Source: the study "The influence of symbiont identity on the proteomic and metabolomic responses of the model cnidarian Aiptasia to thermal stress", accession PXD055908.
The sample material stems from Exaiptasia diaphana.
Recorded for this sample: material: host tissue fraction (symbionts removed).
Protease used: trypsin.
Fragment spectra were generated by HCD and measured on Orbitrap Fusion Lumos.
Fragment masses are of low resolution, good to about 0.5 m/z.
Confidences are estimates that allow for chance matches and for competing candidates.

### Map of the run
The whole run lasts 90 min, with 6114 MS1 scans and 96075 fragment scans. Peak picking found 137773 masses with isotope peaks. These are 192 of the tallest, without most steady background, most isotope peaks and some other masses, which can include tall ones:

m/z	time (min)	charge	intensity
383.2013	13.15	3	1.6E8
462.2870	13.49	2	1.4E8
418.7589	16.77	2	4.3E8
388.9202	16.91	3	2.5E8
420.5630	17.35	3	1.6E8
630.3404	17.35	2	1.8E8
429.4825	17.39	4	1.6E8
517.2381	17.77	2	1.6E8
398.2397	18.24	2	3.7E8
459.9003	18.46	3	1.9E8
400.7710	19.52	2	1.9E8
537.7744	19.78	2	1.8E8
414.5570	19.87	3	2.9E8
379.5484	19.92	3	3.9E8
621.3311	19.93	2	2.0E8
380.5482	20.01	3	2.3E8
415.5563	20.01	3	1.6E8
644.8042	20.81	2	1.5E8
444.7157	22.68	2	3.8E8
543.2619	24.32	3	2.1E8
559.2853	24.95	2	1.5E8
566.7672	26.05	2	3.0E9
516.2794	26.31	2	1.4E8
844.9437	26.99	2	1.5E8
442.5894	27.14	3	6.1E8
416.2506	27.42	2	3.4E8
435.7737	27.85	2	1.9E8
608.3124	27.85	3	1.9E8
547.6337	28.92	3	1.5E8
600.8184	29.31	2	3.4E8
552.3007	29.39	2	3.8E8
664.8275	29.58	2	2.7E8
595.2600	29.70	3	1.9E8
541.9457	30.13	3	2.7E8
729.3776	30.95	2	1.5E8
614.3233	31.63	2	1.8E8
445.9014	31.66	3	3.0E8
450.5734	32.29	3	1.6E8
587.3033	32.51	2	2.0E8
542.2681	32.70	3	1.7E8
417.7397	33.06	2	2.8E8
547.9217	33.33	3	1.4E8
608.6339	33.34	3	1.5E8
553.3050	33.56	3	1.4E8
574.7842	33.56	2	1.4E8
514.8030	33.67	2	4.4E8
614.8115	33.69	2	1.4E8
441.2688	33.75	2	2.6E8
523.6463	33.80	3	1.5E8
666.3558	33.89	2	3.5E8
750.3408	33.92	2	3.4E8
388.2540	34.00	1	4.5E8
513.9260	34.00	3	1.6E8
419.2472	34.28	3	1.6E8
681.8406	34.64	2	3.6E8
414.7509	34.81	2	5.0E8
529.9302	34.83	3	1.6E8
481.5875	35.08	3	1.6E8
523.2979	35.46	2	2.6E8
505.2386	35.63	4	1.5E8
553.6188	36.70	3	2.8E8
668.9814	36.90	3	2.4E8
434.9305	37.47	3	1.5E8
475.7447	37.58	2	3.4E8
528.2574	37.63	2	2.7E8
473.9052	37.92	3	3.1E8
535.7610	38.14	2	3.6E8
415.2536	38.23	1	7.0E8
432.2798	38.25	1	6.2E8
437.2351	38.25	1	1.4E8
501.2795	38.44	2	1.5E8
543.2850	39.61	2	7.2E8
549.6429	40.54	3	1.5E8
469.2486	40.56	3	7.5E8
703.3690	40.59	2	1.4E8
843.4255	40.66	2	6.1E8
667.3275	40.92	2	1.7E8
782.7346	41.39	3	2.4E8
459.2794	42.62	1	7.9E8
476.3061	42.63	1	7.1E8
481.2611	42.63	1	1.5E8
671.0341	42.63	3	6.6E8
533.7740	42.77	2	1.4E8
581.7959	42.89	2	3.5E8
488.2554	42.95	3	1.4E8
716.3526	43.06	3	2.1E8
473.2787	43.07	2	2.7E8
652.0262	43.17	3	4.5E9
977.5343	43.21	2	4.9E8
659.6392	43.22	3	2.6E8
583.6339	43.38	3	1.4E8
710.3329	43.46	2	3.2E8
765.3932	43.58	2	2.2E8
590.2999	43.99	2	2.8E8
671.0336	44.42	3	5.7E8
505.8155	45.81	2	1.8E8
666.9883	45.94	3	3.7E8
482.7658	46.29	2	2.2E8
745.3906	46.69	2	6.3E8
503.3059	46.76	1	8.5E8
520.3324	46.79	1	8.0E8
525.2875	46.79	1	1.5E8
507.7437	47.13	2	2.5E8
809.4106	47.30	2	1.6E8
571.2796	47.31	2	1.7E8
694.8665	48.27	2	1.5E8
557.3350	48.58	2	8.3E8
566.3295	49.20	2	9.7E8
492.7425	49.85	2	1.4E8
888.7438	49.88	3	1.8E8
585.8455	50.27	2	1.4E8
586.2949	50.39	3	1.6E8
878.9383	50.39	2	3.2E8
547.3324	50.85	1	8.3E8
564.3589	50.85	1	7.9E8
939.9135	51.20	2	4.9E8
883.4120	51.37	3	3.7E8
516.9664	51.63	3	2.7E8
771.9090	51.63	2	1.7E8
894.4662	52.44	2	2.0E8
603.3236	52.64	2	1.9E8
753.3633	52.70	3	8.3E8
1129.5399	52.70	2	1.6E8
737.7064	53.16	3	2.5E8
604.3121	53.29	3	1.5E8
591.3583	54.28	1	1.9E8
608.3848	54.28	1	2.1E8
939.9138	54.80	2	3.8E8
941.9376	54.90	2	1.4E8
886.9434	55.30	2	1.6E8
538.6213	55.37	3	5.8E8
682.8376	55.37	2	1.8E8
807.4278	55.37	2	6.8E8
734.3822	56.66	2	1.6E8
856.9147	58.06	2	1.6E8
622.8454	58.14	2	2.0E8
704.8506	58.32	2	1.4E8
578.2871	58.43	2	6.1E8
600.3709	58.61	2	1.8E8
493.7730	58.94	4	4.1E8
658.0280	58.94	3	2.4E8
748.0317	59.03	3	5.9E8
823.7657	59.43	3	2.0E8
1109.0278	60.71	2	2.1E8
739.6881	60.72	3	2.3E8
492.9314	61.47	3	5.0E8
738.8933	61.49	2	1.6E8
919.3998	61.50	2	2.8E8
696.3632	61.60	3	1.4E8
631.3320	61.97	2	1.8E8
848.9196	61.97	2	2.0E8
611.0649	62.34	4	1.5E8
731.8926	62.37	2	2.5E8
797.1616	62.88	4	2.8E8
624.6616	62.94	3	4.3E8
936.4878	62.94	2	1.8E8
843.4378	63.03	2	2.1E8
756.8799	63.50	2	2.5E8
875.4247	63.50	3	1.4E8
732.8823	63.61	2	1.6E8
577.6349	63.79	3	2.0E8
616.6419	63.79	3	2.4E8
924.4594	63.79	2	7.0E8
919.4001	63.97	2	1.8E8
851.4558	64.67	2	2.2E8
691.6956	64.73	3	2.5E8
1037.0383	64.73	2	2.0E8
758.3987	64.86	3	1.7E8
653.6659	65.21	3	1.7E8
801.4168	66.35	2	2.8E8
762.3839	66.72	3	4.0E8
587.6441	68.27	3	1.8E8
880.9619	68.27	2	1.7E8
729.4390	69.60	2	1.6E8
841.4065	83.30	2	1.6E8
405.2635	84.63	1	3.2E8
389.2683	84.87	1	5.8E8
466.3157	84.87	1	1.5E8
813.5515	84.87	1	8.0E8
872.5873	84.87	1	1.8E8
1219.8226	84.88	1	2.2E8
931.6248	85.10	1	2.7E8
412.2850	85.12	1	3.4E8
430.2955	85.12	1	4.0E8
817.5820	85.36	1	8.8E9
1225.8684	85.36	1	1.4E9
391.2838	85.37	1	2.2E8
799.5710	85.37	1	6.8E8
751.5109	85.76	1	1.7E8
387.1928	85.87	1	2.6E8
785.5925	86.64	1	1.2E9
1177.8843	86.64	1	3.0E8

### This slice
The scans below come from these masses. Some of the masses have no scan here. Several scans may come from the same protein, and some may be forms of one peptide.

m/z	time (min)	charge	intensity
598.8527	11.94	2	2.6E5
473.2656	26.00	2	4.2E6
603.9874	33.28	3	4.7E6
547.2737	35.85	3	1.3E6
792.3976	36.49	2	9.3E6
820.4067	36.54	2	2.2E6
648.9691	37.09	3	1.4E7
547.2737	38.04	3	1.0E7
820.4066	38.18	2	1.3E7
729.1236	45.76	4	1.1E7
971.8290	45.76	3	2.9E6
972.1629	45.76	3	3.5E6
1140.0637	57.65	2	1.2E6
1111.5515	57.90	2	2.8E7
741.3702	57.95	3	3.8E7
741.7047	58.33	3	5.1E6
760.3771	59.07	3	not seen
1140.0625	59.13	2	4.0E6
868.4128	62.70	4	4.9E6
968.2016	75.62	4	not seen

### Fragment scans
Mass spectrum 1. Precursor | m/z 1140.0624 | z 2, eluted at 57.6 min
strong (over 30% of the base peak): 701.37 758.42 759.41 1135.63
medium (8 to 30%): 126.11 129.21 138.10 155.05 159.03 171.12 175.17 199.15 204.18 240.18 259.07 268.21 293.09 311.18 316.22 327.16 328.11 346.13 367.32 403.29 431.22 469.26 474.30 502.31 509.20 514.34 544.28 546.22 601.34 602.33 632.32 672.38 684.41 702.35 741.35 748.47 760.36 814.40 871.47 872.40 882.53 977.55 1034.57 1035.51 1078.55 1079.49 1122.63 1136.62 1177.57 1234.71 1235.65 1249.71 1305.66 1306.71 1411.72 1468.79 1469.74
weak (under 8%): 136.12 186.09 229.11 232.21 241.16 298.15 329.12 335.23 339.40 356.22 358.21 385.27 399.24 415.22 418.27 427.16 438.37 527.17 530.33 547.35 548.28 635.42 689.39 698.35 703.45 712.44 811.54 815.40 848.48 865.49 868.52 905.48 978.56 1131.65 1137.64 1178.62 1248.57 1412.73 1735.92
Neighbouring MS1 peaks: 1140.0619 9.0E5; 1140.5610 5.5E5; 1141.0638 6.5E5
Peaks accounted for: 175.17 -> y1+ +R, 232.21 -> y2+ +G, 418.27 -> y3+ +E[+57.0215], 547.35 -> y4+ +E, 758.42 -> y6+ +PN, 871.47 -> y7+ +I, 1034.57 -> y8+ +Y, 1135.63 -> y9+ +T, 1234.71 -> y10+ +V, 1305.66 -> y11+ +A, 1468.79 -> y12+ +Y, 1735.92 -> y15+ +PGI, 868.52 -> y15++, 199.15 -> b2+ +VV, 328.11 -> b3+ +E, 544.28 -> b5+ +ES, 698.35 -> b7+ +PG, 811.54 -> b8+ +I, 530.33 -> y4-NH3+, 741.35 -> y6-NH3+, 171.12 -> a2+, 136.12 -> imm(Y), 759.41 -> y6+ 13C, 872.40 -> y7+ 13C, 1035.51 -> y8+ 13C, 1136.62 -> y9+ 13C, 1235.65 -> y10+ 13C, 1306.71 -> y11+ 13C, 1469.74 -> y12+ 13C
Ranked matches: {"VVEESPGIYAVTYIPNEE[+57.0215]GR": "80%", "VVEESPGIYAVTYIPNE[+57.0215]EGR": "10%"}
Positional isomers that this scan does not fully resolve.

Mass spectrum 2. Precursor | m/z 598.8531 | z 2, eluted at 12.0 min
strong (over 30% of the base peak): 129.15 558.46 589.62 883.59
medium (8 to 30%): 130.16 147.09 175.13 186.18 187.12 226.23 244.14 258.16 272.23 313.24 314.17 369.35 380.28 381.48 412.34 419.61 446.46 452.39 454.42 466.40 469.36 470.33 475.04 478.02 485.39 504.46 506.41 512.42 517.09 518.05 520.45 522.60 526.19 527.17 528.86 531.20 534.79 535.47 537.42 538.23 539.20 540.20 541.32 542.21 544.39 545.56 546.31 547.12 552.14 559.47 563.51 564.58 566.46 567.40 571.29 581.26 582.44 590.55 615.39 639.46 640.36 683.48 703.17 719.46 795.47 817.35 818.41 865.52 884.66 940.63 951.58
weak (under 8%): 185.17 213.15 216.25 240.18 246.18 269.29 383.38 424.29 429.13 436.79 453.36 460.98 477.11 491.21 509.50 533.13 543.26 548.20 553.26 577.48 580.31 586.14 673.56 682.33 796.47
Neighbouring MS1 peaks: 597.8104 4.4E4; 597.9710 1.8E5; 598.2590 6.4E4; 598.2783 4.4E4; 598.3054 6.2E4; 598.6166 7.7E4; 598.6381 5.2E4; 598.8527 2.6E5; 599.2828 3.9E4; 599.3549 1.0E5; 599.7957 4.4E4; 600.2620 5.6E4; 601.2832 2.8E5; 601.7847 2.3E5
Peaks accounted for: 147.09 -> y1+ +K, 246.18 -> y2+ +V, 558.46 -> y5+ +PSK, 673.56 -> y6+ +D, 883.59 -> y8+ +PI, 129.15 -> b1+ +[+57.0215]-A, 186.18 -> b2+ +G, 314.17 -> b3+ +K, 639.46 -> b6+ +PID, 951.58 -> b9+ +PSK, 719.46 -> b7-NH3+, 383.38 -> a4+, 506.41 -> b5-H2O+ or y9++, 589.62 -> precursor-H2O++, 559.47 -> y5+ 13C, 640.36 -> b6+ 13C, 884.66 -> y8+ 13C
Ranked matches: {"[+57.0215]-AGKPIDPSKVK": "35%", "anything else": "65%"}

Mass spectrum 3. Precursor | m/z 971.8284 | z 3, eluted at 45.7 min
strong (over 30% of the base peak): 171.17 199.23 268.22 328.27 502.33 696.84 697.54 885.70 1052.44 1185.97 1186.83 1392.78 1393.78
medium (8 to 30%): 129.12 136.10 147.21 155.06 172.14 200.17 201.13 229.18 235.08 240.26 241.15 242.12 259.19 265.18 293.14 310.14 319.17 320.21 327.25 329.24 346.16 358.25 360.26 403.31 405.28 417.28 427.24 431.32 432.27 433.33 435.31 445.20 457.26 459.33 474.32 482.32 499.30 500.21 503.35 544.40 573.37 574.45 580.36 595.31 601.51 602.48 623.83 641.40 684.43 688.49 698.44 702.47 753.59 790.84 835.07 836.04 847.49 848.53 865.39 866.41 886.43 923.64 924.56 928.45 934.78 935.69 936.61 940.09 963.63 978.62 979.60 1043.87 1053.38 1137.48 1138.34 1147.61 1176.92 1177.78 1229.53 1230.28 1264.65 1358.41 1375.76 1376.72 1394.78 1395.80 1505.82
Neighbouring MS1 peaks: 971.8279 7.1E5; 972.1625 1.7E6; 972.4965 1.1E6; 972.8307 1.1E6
Peaks accounted for: 147.21 -> y1+ +K, 360.26 -> y3+ +NV, 459.33 -> y4+ +V, 573.37 -> y5+ +N, 923.64 -> y8+ +GRH, 1392.78 -> y12+, 696.84 -> y12++, 1505.82 -> y13+ +I, 753.59 -> y13++, 835.07 -> y14++ +Y, 885.70 -> y15++ +T, 1137.48 -> y20++, 1185.97 -> y21++ +P, 1229.53 -> y22++ +S, 1358.41 -> y24++ +EE, 199.23 -> b2+ +VV, 328.27 -> b3+ +E, 457.26 -> b4+ +E, 544.40 -> b5+ +S, 641.40 -> b6+ +P, 129.12 -> y1-H2O+, 171.17 -> a2+, 229.18 -> y2-NH3+ or b4++, 1052.44 -> y9+ or y18++, 136.10 -> imm(Y), 1393.78 -> y12+ 13C
Ranked matches: {"VVEESPGIYAVTYIPNEEGRHNVNVK": "99%"}

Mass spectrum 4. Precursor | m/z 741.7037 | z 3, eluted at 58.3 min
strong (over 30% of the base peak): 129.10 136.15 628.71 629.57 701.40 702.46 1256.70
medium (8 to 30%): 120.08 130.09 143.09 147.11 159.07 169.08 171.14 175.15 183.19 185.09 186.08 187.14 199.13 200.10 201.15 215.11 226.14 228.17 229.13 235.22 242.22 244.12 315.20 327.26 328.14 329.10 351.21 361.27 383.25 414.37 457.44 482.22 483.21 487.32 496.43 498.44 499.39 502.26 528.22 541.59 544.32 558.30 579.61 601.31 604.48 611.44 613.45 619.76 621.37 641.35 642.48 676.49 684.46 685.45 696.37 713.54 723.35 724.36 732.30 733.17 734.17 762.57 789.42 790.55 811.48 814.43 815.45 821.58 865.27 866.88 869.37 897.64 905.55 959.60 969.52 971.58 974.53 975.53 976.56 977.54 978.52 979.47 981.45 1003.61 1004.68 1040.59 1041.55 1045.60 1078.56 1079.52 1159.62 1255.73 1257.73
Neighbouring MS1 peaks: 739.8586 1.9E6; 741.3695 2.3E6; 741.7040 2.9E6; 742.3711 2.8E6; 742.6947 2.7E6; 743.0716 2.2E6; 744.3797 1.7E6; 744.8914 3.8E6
Peaks accounted for: 175.15 -> y1+ +R, 361.27 -> y3+ +EG, 701.40 -> y6+ +PNE, 814.43 -> y7+ +I, 977.54 -> y8+ +Y, 1078.56 -> y9+ +T, 199.13 -> b2+ +VV, 544.32 -> b5+ +EES, 641.35 -> b6+ +P, 811.48 -> b8+ +GI, 974.53 -> b9+ +Y, 1045.60 -> b10+ +A, 136.15 -> imm(Y), 702.46 -> y6+ 13C, 815.45 -> y7+ 13C, 978.52 -> y8+ 13C, 1079.52 -> y9+ 13C
Ranked matches: {"VVEESPGIYAVTYIPNEEGR at M+1": "99%"}

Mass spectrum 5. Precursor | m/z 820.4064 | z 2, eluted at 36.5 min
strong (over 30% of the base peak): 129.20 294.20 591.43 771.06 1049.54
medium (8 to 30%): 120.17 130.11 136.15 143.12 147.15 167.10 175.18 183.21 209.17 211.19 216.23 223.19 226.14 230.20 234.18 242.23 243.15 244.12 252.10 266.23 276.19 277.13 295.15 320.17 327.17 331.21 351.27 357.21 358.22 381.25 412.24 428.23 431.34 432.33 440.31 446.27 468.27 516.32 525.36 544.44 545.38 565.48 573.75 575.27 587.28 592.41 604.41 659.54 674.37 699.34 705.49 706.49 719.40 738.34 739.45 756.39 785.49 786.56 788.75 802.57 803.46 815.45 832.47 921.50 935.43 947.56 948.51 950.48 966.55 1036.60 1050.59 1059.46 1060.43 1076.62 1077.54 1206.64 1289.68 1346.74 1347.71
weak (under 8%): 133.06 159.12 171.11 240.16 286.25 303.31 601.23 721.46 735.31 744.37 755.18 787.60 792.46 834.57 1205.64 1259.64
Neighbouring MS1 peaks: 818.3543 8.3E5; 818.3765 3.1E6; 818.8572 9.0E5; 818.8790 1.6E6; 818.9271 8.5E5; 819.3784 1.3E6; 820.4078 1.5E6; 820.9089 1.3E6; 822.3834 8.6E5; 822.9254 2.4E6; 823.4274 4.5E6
Peaks accounted for: 147.15 -> y1+ +K, 234.18 -> y2+ +S, 381.25 -> y3+ +F, 591.43 -> y5+ +PL, 705.49 -> y6+ +N, 921.50 -> y8+ +TD, 1036.60 -> y9+ +D, 1289.68 -> y12+ +PGV, 1346.74 -> y13+ +G, 771.06 -> y14++ +H[+57.0215], 294.20 -> b2+ +VH[+57.0215], 351.27 -> b3+ +G, 604.41 -> b6+ +PGV, 719.40 -> b7+ +D, 935.43 -> b9+ +TD, 1049.54 -> b10+ +N, 1259.64 -> b12+ +PL, 129.20 -> y1-H2O+, 216.23 -> y2-H2O+, 276.19 -> b2-H2O+, 266.23 -> a2+, 792.46 -> a8+, 120.17 -> imm(F), 592.41 -> y5+ 13C, 706.49 -> y6+ 13C, 1050.59 -> b10+ 13C, 1347.71 -> y13+ 13C
Ranked matches: {"VH[+57.0215]GPGVDTDNPLFSK": "70%", "[+57.0215]-VHGPGVDTDNPLFSK": "5%", "anything else": "25%"}
Positional isomers that this scan does not fully resolve.

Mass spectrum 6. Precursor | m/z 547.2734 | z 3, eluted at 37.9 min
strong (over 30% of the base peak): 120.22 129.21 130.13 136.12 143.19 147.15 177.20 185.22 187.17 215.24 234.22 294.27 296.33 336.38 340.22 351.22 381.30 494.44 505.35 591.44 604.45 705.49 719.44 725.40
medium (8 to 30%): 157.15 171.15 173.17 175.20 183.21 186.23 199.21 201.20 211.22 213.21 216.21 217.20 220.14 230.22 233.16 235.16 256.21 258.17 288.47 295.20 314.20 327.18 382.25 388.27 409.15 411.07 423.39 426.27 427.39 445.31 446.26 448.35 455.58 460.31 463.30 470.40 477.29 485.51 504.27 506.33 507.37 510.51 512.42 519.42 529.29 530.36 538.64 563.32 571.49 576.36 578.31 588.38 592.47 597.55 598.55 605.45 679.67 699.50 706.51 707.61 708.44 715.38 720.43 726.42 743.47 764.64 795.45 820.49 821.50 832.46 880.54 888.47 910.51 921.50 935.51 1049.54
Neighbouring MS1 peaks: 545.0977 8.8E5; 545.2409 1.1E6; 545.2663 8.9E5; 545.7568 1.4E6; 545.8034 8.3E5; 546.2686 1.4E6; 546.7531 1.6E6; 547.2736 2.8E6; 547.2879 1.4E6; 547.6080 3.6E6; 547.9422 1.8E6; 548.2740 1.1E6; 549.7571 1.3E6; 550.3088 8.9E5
Peaks accounted for: 147.15 -> y1+ +K, 234.22 -> y2+ +S, 381.30 -> y3+ +F, 494.44 -> y4+ +L, 591.44 -> y5+ +P, 296.33 -> y5++, 705.49 -> y6+ +N, 921.50 -> y8+ +TD, 157.15 -> b1+ +[+57.0215]-V, 294.27 -> b2+ +H, 351.22 -> b3+ +G, 448.35 -> b4+ +P, 505.35 -> b5+ +G, 604.45 -> b6+ +V, 719.44 -> b7+ +D, 935.51 -> b9+ +TD, 1049.54 -> b10+ +N, 217.20 -> y2-NH3+, 129.21 -> a1+ or y1-H2O+, 411.07 -> y7++ or b8++, 820.49 -> y7+ or b8+, 120.22 -> imm(F), 382.25 -> y3+ 13C, 506.33 -> b5+ 13C, 592.47 -> y5+ 13C, 605.45 -> b6+ 13C, 720.43 -> b7+ 13C
Ranked matches: {"[+57.0215]-VHGPGVDTDNPLFSK": "60%", "VH[+57.0215]GPGVDTDNPLFSK": "25%", "anything else": "15%"}
Positional isomers that this scan does not fully resolve.

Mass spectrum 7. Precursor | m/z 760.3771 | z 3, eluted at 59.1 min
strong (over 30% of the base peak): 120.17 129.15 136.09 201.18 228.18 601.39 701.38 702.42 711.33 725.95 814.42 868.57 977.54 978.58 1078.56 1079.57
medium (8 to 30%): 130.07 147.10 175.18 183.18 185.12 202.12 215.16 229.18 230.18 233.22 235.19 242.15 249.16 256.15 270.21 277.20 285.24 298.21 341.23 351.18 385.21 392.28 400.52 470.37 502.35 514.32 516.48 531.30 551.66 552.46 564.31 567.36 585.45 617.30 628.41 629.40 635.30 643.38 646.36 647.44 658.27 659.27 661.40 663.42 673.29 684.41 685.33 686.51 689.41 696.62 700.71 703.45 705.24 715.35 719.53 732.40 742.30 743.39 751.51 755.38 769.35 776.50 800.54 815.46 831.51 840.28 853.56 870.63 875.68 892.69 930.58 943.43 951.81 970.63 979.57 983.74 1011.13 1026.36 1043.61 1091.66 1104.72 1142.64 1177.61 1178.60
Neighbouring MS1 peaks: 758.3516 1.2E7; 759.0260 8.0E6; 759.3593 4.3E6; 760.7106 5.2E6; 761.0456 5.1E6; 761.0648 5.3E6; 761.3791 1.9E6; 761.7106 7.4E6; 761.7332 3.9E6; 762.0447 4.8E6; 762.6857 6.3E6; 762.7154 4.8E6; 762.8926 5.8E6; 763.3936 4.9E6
Peaks accounted for: 175.18 -> y1+ +R, 701.38 -> y6+, 814.42 -> y7+ +I, 977.54 -> y8+ +Y, 1078.56 -> y9+ +T, 1177.61 -> y10+ +V, 256.15 -> b2+ +[+57.0215]-VV, 385.21 -> b3+ +E, 514.32 -> b4+ +E, 755.38 -> b7+ +SPG, 868.57 -> b8+ +I, 215.16 -> y2-NH3+, 129.15 -> a1+, 228.18 -> a2+, 601.39 -> b11++ or b5+, 136.09 -> imm(Y), 702.42 -> y6+ 13C, 815.46 -> y7+ 13C, 978.58 -> y8+ 13C, 1079.57 -> y9+ 13C, 1178.60 -> y10+ 13C
Ranked matches: {"[+57.0215]-VVEESPGIYAVTYIPNEEGR": "70%", "anything else": "30%"}

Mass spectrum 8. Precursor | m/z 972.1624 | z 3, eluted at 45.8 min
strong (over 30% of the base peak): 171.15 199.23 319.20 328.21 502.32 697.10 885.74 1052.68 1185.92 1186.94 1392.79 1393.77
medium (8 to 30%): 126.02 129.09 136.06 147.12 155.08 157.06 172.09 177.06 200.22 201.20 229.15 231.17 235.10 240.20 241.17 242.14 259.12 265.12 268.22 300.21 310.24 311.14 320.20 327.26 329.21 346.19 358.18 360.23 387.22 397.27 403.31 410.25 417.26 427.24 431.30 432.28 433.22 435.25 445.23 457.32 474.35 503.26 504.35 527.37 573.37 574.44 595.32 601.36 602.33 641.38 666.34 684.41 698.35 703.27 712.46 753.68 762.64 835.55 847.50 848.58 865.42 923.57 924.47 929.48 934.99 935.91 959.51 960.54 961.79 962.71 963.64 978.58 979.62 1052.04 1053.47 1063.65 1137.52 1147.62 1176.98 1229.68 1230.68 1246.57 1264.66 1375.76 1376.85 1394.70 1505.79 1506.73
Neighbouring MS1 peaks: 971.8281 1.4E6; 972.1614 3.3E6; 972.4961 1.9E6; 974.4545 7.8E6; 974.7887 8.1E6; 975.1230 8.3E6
Peaks accounted for: 147.12 -> y1+ +K, 360.23 -> y3+ +NV, 573.37 -> y5+ +NV, 923.57 -> y8+ +GRH, 1052.68 -> y9+ +E, 1392.79 -> y12+ +PNE, 697.10 -> y12++, 1505.79 -> y13+ +I, 753.68 -> y13++, 885.74 -> y15++ +TY, 934.99 -> y16++ +V, 1052.04 -> y18++ +YA, 1137.52 -> y20++ +GI, 1185.92 -> y21++ +P, 199.23 -> b2+ +VV, 328.21 -> b3+ +E, 457.32 -> b4+ +E, 641.38 -> b6+ +SP, 310.24 -> b3-H2O+, 171.15 -> a2+, 300.21 -> a3+, 136.06 -> imm(Y), 924.47 -> y8+ 13C, 1393.77 -> y12+ 13C, 1506.73 -> y13+ 13C
Ranked matches: {"VVEESPGIYAVTYIPNEEGRHNVNVK at M+1": "85%", "VVEESPGIYAVTYIPNEEGRHN[+0.9840]VNVK": "10%"}
Deamidation and a 13C precursor both add about 1 Da.

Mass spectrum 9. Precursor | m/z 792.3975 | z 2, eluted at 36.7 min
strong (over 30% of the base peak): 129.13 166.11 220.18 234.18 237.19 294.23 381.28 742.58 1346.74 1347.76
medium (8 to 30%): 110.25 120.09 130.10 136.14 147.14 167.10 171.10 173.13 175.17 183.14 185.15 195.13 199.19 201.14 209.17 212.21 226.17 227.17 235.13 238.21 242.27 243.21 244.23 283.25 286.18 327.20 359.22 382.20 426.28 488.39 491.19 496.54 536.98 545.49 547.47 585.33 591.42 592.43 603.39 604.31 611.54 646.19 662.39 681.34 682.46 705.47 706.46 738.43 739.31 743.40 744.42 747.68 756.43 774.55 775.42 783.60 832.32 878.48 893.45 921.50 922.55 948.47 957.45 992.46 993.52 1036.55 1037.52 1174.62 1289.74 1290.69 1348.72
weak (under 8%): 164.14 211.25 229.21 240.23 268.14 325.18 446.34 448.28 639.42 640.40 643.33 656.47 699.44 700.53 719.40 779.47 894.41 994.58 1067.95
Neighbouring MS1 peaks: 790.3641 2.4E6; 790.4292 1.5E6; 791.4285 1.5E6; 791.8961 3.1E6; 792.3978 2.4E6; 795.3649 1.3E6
Peaks accounted for: 147.14 -> y1+ +K, 234.18 -> y2+ +S, 381.28 -> y3+ +F, 591.42 -> y5+ +PL, 705.47 -> y6+ +N, 921.50 -> y8+ +TD, 1036.55 -> y9+ +D, 1289.74 -> y12+ +PGV, 1346.74 -> y13+ +G, 742.58 -> y14++ +H, 237.19 -> b2+ +VH, 294.23 -> b3+ +G, 448.28 -> b5+ +PG, 547.47 -> b6+ +V, 662.39 -> b7+ +D, 878.48 -> b9+ +TD, 992.46 -> b10+ +N, 129.13 -> y1-H2O+, 209.17 -> a2+, 1174.62 -> y11-H2O+ or a12+, 110.25 -> imm(H), 120.09 -> imm(F), 382.20 -> y3+ 13C, 706.46 -> y6+ 13C, 993.52 -> b10+ 13C, 1037.52 -> y9+ 13C, 1347.76 -> y13+ 13C
Ranked matches: {"VHGPGVDTDNPLFSK at M+1": "99%"}

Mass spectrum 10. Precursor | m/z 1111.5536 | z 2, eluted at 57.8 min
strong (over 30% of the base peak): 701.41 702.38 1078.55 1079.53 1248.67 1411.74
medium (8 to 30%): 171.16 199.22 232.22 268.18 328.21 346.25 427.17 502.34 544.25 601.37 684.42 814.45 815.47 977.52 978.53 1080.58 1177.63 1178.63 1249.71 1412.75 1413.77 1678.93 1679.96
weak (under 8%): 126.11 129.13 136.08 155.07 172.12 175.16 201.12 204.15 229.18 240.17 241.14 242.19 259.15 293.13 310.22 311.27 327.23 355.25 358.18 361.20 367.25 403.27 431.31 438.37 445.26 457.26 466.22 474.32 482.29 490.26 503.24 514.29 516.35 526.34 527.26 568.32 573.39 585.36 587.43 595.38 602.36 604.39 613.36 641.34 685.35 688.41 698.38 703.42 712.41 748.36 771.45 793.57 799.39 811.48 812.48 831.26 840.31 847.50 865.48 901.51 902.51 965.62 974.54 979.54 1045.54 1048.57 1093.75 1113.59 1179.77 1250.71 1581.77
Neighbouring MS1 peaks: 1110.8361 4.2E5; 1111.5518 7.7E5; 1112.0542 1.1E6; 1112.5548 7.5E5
Against scan 3, the neutral mass is about 691.37 Da lighter. Shared peaks include scan 3's b2+, b3+, b4+, b5+ and b6+. Moved by the same mass: that scan's y8+ to 232.22 (y2+ here), y12+ to 701.41 (y6+ here), y13+ to 814.45 (y7+ here).
Peaks accounted for: 175.16 -> y1+ +R, 232.22 -> y2+ +G, 361.20 -> y3+ +E, 490.26 -> y4+ +E, 604.39 -> y5+ +N, 701.41 -> y6+ +P, 814.45 -> y7+ +I, 977.52 -> y8+ +Y, 1078.55 -> y9+ +T, 1177.63 -> y10+ +V, 1248.67 -> y11+ +A, 1411.74 -> y12+ +Y, 1581.77 -> y14+ +GI, 1678.93 -> y15+ +P, 199.22 -> b2+ +VV, 328.21 -> b3+ +E, 457.26 -> b4+ +E, 544.25 -> b5+ +S, 641.34 -> b6+ +P, 698.38 -> b7+ +G, 811.48 -> b8+ +I, 974.54 -> b9+ +Y, 1045.54 -> b10+ +A, 684.42 -> y6-NH3+, 310.22 -> b3-H2O+, 526.34 -> b5-H2O+, 793.57 -> b8-H2O+, 171.16 -> a2+, 516.35 -> a5+, 613.36 -> a6+, 136.08 -> imm(Y), 685.35 -> y6-NH3+ 13C, 702.38 -> y6+ 13C, 812.48 -> b8+ 13C, 815.47 -> y7+ 13C, 978.53 -> y8+ 13C, 1079.53 -> y9+ 13C, 1178.63 -> y10+ 13C, 1249.71 -> y11+ 13C, 1412.75 -> y12+ 13C, 1679.96 -> y15+ 13C
Ranked matches: {"VVEESPGIYAVTYIPNEEGR": "99%"}

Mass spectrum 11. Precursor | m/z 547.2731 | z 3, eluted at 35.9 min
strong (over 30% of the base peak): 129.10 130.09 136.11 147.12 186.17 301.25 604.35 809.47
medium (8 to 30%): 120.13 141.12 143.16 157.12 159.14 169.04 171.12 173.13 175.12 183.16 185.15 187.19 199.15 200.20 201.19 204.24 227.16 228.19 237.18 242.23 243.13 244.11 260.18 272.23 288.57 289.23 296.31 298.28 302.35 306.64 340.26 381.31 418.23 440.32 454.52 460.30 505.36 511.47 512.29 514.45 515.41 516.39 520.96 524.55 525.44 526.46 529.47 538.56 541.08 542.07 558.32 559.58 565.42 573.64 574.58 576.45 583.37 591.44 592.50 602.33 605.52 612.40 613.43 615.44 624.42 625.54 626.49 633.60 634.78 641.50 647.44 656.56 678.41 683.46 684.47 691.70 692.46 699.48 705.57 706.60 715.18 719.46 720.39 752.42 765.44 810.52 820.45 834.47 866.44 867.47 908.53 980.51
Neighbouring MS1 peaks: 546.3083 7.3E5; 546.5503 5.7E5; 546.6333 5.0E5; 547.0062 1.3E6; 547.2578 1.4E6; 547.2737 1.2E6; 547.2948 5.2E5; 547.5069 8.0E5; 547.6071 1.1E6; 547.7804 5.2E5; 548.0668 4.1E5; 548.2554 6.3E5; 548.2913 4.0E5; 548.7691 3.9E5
Peaks accounted for: 147.12 -> y1+ +K, 381.31 -> y3+ +FS, 591.44 -> y5+ +PL, 157.12 -> b1+ +[+57.0215]-V, 505.36 -> b5+, 604.35 -> b6+ +V, 719.46 -> b7+ +D, 525.44 -> b10++ +TDN, 129.10 -> a1+ or y1-H2O+, 820.45 -> y7+ or b8+, 120.13 -> imm(F), 592.50 -> y5+ 13C
Ranked matches: {"[+57.0215]-VHGPGVDTDNPLFSK": "65%", "anything else": "35%"}

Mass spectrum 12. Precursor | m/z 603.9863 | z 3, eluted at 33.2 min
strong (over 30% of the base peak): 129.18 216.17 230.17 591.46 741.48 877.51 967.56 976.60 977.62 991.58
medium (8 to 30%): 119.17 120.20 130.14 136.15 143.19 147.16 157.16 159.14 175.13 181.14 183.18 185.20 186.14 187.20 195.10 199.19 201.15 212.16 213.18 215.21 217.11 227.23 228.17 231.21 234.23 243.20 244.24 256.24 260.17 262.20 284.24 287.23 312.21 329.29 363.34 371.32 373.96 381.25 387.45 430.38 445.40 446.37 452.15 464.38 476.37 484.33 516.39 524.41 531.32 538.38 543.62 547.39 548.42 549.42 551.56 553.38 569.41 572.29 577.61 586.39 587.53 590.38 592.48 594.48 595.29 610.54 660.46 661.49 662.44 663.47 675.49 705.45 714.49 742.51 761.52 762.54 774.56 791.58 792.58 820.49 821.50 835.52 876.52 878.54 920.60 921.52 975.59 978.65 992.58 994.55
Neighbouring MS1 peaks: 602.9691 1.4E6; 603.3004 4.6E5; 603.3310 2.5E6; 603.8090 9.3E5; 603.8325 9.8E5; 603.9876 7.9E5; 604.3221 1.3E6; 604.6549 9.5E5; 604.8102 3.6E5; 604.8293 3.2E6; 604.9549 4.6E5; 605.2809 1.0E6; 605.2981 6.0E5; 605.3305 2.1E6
Peaks accounted for: 147.16 -> y1+ +K, 234.23 -> y2+ +S, 381.25 -> y3+ +F, 591.46 -> y5+ +PL, 705.45 -> y6+ +N, 820.49 -> y7+ +D, 464.38 -> b4+, 675.49 -> b7+ +GPG, 774.56 -> b8+ +V, 445.40 -> b9++ +D, 553.38 -> b11++ +TD, 610.54 -> b12++ +N, 129.18 -> y1-H2O+, 216.17 -> y2-H2O+, 120.20 -> imm(F), 592.48 -> y5+ 13C
Ranked matches: {"VKVHGPGVDTDNPLFSK": "99%"}

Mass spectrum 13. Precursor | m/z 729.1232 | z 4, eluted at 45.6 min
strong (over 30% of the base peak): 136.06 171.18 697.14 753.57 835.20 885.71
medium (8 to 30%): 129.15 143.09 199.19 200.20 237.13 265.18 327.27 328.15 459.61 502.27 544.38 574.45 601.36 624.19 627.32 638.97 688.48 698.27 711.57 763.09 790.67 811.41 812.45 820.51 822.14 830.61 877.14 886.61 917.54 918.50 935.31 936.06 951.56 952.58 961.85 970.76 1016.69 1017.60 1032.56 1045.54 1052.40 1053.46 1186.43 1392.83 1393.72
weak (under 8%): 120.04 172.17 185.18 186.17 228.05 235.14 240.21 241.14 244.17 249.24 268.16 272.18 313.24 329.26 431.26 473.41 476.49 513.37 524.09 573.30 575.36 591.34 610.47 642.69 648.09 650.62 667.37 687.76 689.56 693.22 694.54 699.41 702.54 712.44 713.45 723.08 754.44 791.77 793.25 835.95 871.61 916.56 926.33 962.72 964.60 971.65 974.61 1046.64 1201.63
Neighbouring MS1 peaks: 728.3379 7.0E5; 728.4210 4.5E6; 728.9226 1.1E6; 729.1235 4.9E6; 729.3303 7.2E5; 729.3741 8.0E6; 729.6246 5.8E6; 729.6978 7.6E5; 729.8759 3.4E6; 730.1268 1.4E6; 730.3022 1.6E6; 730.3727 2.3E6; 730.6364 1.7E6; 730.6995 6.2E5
Same neutral mass as scan 3, at another charge and at about the same time. Recurring here: that scan's b3+, b5+, y5+, y12+, y12++, y13++, y14++ and y15++.
Peaks accounted for: 573.30 -> y5+, 1392.83 -> y12+, 697.14 -> y12++, 753.57 -> y13++ +I, 835.20 -> y14++ +Y, 885.71 -> y15++ +T, 935.31 -> y16++ +V, 970.76 -> y17++ +A, 199.19 -> b2+ +VV, 328.15 -> b3+ +E, 544.38 -> b5+ +ES, 811.41 -> b8+ +PGI, 974.61 -> b9+ +Y, 1045.54 -> b10+ +A, 129.15 -> y1-H2O+, 171.18 -> a2+, 1052.40 -> y9+ or y18++, 136.06 -> imm(Y), 1046.64 -> b10+ 13C, 1393.72 -> y12+ 13C
Ranked matches: {"VVEESPGIYAVTYIPNEEGRHNVNVK": "99%"}

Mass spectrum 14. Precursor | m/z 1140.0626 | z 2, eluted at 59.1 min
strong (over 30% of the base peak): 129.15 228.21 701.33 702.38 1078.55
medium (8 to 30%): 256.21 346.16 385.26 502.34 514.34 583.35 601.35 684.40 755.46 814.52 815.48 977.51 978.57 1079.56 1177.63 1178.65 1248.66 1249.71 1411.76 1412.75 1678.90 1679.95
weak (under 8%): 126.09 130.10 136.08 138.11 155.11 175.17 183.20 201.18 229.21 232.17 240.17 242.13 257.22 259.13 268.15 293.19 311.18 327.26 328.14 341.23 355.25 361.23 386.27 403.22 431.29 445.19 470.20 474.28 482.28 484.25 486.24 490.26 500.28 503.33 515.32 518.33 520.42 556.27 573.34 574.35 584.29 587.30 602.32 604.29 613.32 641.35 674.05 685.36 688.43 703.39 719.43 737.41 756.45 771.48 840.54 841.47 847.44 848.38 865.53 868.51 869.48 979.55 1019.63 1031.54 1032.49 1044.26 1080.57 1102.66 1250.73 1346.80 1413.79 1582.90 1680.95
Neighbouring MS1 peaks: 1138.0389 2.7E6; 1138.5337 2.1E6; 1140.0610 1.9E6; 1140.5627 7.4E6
Against scan 10, this peptide measures about 57.02 Da heavier. Recurring here: that scan's y6+, y7+, y8+, y9+, y10+, y11+, y12+ and y15+. Moved by the same mass: scan 10's b2+ to 256.21, b3+ to 385.26, b4+ to 514.34, b5+ to 601.35, b7+ to 755.46.
Peaks accounted for: 175.17 -> y1+ +R, 232.17 -> y2+ +G, 361.23 -> y3+ +E, 490.26 -> y4+ +E, 604.29 -> y5+ +N, 701.33 -> y6+ +P, 814.52 -> y7+ +I, 977.51 -> y8+ +Y, 1078.55 -> y9+ +T, 1177.63 -> y10+ +V, 1248.66 -> y11+ +A, 1411.76 -> y12+ +Y, 1678.90 -> y15+ +PGI, 256.21 -> b2+ +[+57.0215]-VV, 385.26 -> b3+ +E, 514.34 -> b4+ +E, 601.35 -> b5+ +S, 755.46 -> b7+ +PG, 868.51 -> b8+ +I, 1031.54 -> b9+ +Y, 1102.66 -> b10+ +A, 587.30 -> y5-NH3+, 684.40 -> y6-NH3+, 583.35 -> b5-H2O+, 737.41 -> b7-H2O+, 129.15 -> a1+, 228.21 -> a2+, 486.24 -> a4+, 573.34 -> a5+, 840.54 -> a8+, 136.08 -> imm(Y), 386.27 -> b3+ 13C, 515.32 -> b4+ 13C, 602.32 -> b5+ 13C, 685.36 -> y6-NH3+ 13C, 702.38 -> y6+ 13C, 756.45 -> b7+ 13C, 815.48 -> y7+ 13C, 869.48 -> b8+ 13C, 978.57 -> y8+ 13C, 1032.49 -> b9+ 13C, 1079.56 -> y9+ 13C, 1178.65 -> y10+ 13C, 1249.71 -> y11+ 13C, 1412.75 -> y12+ 13C, 1679.95 -> y15+ 13C
Ranked matches: {"[+57.0215]-VVEESPGIYAVTYIPNEEGR": "75%", "anything else": "25%"}

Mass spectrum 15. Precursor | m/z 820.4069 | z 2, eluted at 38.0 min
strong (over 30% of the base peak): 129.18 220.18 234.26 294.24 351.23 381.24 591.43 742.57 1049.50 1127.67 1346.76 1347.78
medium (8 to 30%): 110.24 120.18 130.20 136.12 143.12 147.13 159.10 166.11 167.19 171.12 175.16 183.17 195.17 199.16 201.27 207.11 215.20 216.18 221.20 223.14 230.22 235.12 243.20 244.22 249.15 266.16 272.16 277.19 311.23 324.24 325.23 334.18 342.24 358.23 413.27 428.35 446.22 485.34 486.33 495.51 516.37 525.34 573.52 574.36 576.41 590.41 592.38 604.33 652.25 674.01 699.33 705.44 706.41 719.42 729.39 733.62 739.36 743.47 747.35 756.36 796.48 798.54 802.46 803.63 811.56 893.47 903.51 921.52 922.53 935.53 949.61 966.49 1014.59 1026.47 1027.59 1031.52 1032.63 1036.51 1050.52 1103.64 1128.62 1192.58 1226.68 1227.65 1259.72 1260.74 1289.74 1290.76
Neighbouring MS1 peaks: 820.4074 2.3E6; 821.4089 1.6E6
Relative to scan 12, this peptide measures about 170.14 Da lighter. Shared peaks include that scan's y1+, y2+, y3+, y5+ and y6+. Moved by the same mass: that scan's b4+ to 294.24 (b2+ here), b8+ to 604.33 (b6+ here).
Peaks accounted for: 147.13 -> y1+ +K, 234.26 -> y2+ +S, 381.24 -> y3+ +F, 591.43 -> y5+ +PL, 705.44 -> y6+ +N, 921.52 -> y8+ +TD, 1036.51 -> y9+ +D, 1192.58 -> y11+ +GV, 1289.74 -> y12+ +P, 1346.76 -> y13+ +G, 674.01 -> y13++, 742.57 -> y14++ +H, 294.24 -> b2+ +[+57.0215]-VH, 351.23 -> b3+ +G, 604.33 -> b6+ +PGV, 719.42 -> b7+ +D, 935.53 -> b9+ +TD, 1049.50 -> b10+ +N, 1259.72 -> b12+ +PL, 903.51 -> y8-H2O+, 1031.52 -> b10-H2O+, 129.18 -> a1+, 266.16 -> a2+, 576.41 -> a6+, 802.46 -> b8-H2O+ or y7-H2O+, 811.56 -> precursor-H2O++, 110.24 -> imm(H), 120.18 -> imm(F), 592.38 -> y5+ 13C, 706.41 -> y6+ 13C, 922.53 -> y8+ 13C, 1050.52 -> b10+ 13C, 1260.74 -> b12+ 13C, 1290.76 -> y12+ 13C, 1347.78 -> y13+ 13C
Ranked matches: {"[+57.0215]-VHGPGVDTDNPLFSK": "60%", "VH[+57.0215]GPGVDTDNPLFSK": "25%", "anything else": "15%"}
Positional isomers that this scan does not fully resolve.

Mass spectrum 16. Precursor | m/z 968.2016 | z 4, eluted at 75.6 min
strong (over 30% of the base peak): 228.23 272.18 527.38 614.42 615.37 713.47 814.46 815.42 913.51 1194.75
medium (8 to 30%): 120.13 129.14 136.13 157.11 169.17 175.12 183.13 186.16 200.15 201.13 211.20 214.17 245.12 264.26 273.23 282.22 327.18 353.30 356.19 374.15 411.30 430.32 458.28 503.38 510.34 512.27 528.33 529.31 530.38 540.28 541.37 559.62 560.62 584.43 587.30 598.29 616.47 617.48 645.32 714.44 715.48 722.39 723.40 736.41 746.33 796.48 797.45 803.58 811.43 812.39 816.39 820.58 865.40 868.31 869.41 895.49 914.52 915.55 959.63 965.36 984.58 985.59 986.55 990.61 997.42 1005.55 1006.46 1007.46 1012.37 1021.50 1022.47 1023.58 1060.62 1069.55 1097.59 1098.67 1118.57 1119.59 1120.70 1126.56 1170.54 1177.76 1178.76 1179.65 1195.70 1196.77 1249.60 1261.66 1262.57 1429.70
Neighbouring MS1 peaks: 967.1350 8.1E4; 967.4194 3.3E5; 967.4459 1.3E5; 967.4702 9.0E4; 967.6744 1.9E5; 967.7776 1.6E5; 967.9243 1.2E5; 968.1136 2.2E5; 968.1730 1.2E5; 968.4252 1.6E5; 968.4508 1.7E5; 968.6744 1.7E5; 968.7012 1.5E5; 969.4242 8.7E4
Peaks accounted for: 175.12 -> y1+ +R, 430.32 -> y4+ +PTG, 527.38 -> y5+ +P, 614.42 -> y6+ +S, 713.47 -> y7+ +V, 814.46 -> y8+ +T, 913.51 -> y9+ +V, 984.58 -> y10+ +A, 1097.59 -> y11+ +L, 1194.75 -> y12+ +P, 157.11 -> b2+ +GV, 272.18 -> b3+ +D, 811.43 -> b8+, 997.42 -> b9+ +E[+57.0215], 1126.56 -> b10+ +E, 214.17 -> y2-H2O+, 510.34 -> y5-NH3+, 796.48 -> y8-H2O+, 797.45 -> y8-NH3+, 512.27 -> b5-H2O+, 722.39 -> b7-H2O+, 129.14 -> a2+, 120.13 -> imm(F), 528.33 -> y5+ 13C, 615.37 -> y6+ 13C, 714.44 -> y7+ 13C, 914.52 -> y9+ 13C, 1098.67 -> y11+ 13C, 1195.70 -> y12+ 13C
Ranked matches: {"GVDEEPLAE[+57.0215]EPVEFLC[+57.0215]DC[+57.0215]SEAGNAPLAVTVSPPTGR": "25%", "anything else": "75%"}

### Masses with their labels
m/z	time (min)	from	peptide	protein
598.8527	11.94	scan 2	[+57.0215]-AGKPIDPSKVK (only a guess)	Calponin-homology (CH) domain-containing protein (A0A913WYH0), if the peptide is right
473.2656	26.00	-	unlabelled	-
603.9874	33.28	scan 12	VKVHGPGVDTDNPLFSK	Calponin-homology (CH) domain-containing protein (A0A913WYH0)
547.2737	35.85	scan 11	[+57.0215]-VHGPGVDTDNPLFSK (uncertain)	Calponin-homology (CH) domain-containing protein (A0A913WYH0), if the peptide is right
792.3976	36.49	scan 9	VHGPGVDTDNPLFSK at M+1	Calponin-homology (CH) domain-containing protein (A0A913WYH0)
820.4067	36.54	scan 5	VH[+57.0215]GPGVDTDNPLFSK (uncertain)	Calponin-homology (CH) domain-containing protein (A0A913WYH0), if the peptide is right
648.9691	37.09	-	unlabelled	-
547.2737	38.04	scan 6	[+57.0215]-VHGPGVDTDNPLFSK (site uncertain)	Calponin-homology (CH) domain-containing protein (A0A913WYH0)
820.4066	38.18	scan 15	[+57.0215]-VHGPGVDTDNPLFSK (site uncertain)	Calponin-homology (CH) domain-containing protein (A0A913WYH0)
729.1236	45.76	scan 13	VVEESPGIYAVTYIPNEEGRHNVNVK	Calponin-homology (CH) domain-containing protein (A0A913WYH0)
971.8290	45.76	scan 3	VVEESPGIYAVTYIPNEEGRHNVNVK	Calponin-homology (CH) domain-containing protein (A0A913WYH0)
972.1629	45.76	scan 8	VVEESPGIYAVTYIPNEEGRHNVNVK at M+1	Calponin-homology (CH) domain-containing protein (A0A913WYH0)
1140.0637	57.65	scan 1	VVEESPGIYAVTYIPNEE[+57.0215]GR (site uncertain)	Calponin-homology (CH) domain-containing protein (A0A913WYH0)
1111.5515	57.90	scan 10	VVEESPGIYAVTYIPNEEGR	Calponin-homology (CH) domain-containing protein (A0A913WYH0)
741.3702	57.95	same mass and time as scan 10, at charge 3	VVEESPGIYAVTYIPNEEGR	Calponin-homology (CH) domain-containing protein (A0A913WYH0)
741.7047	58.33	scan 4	VVEESPGIYAVTYIPNEEGR at M+1	Calponin-homology (CH) domain-containing protein (A0A913WYH0)
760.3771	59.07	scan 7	[+57.0215]-VVEESPGIYAVTYIPNEEGR (uncertain)	Calponin-homology (CH) domain-containing protein (A0A913WYH0), if the peptide is right
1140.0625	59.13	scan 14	[+57.0215]-VVEESPGIYAVTYIPNEEGR (uncertain)	Calponin-homology (CH) domain-containing protein (A0A913WYH0), if the peptide is right
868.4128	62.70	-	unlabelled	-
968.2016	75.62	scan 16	GVDEEPLAE[+57.0215]EPVEFLC[+57.0215]DC[+57.0215]SEAGNAPLAVTVSPPTGR (only a guess)	Calponin-homology (CH) domain-containing protein (A0A913WYH0), if the peptide is right

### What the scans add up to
- Scans 1, 3, 4, 6, 8, 9, 10, 12, 13 and 15: 4 peptides of Calponin-homology (CH) domain-containing protein (A0A913WYH0). These scans cover residues 1537-1553 and 1587-1612 of its 3233 residues. Scans 2, 5, 7, 11, 14 and 16 may belong here too.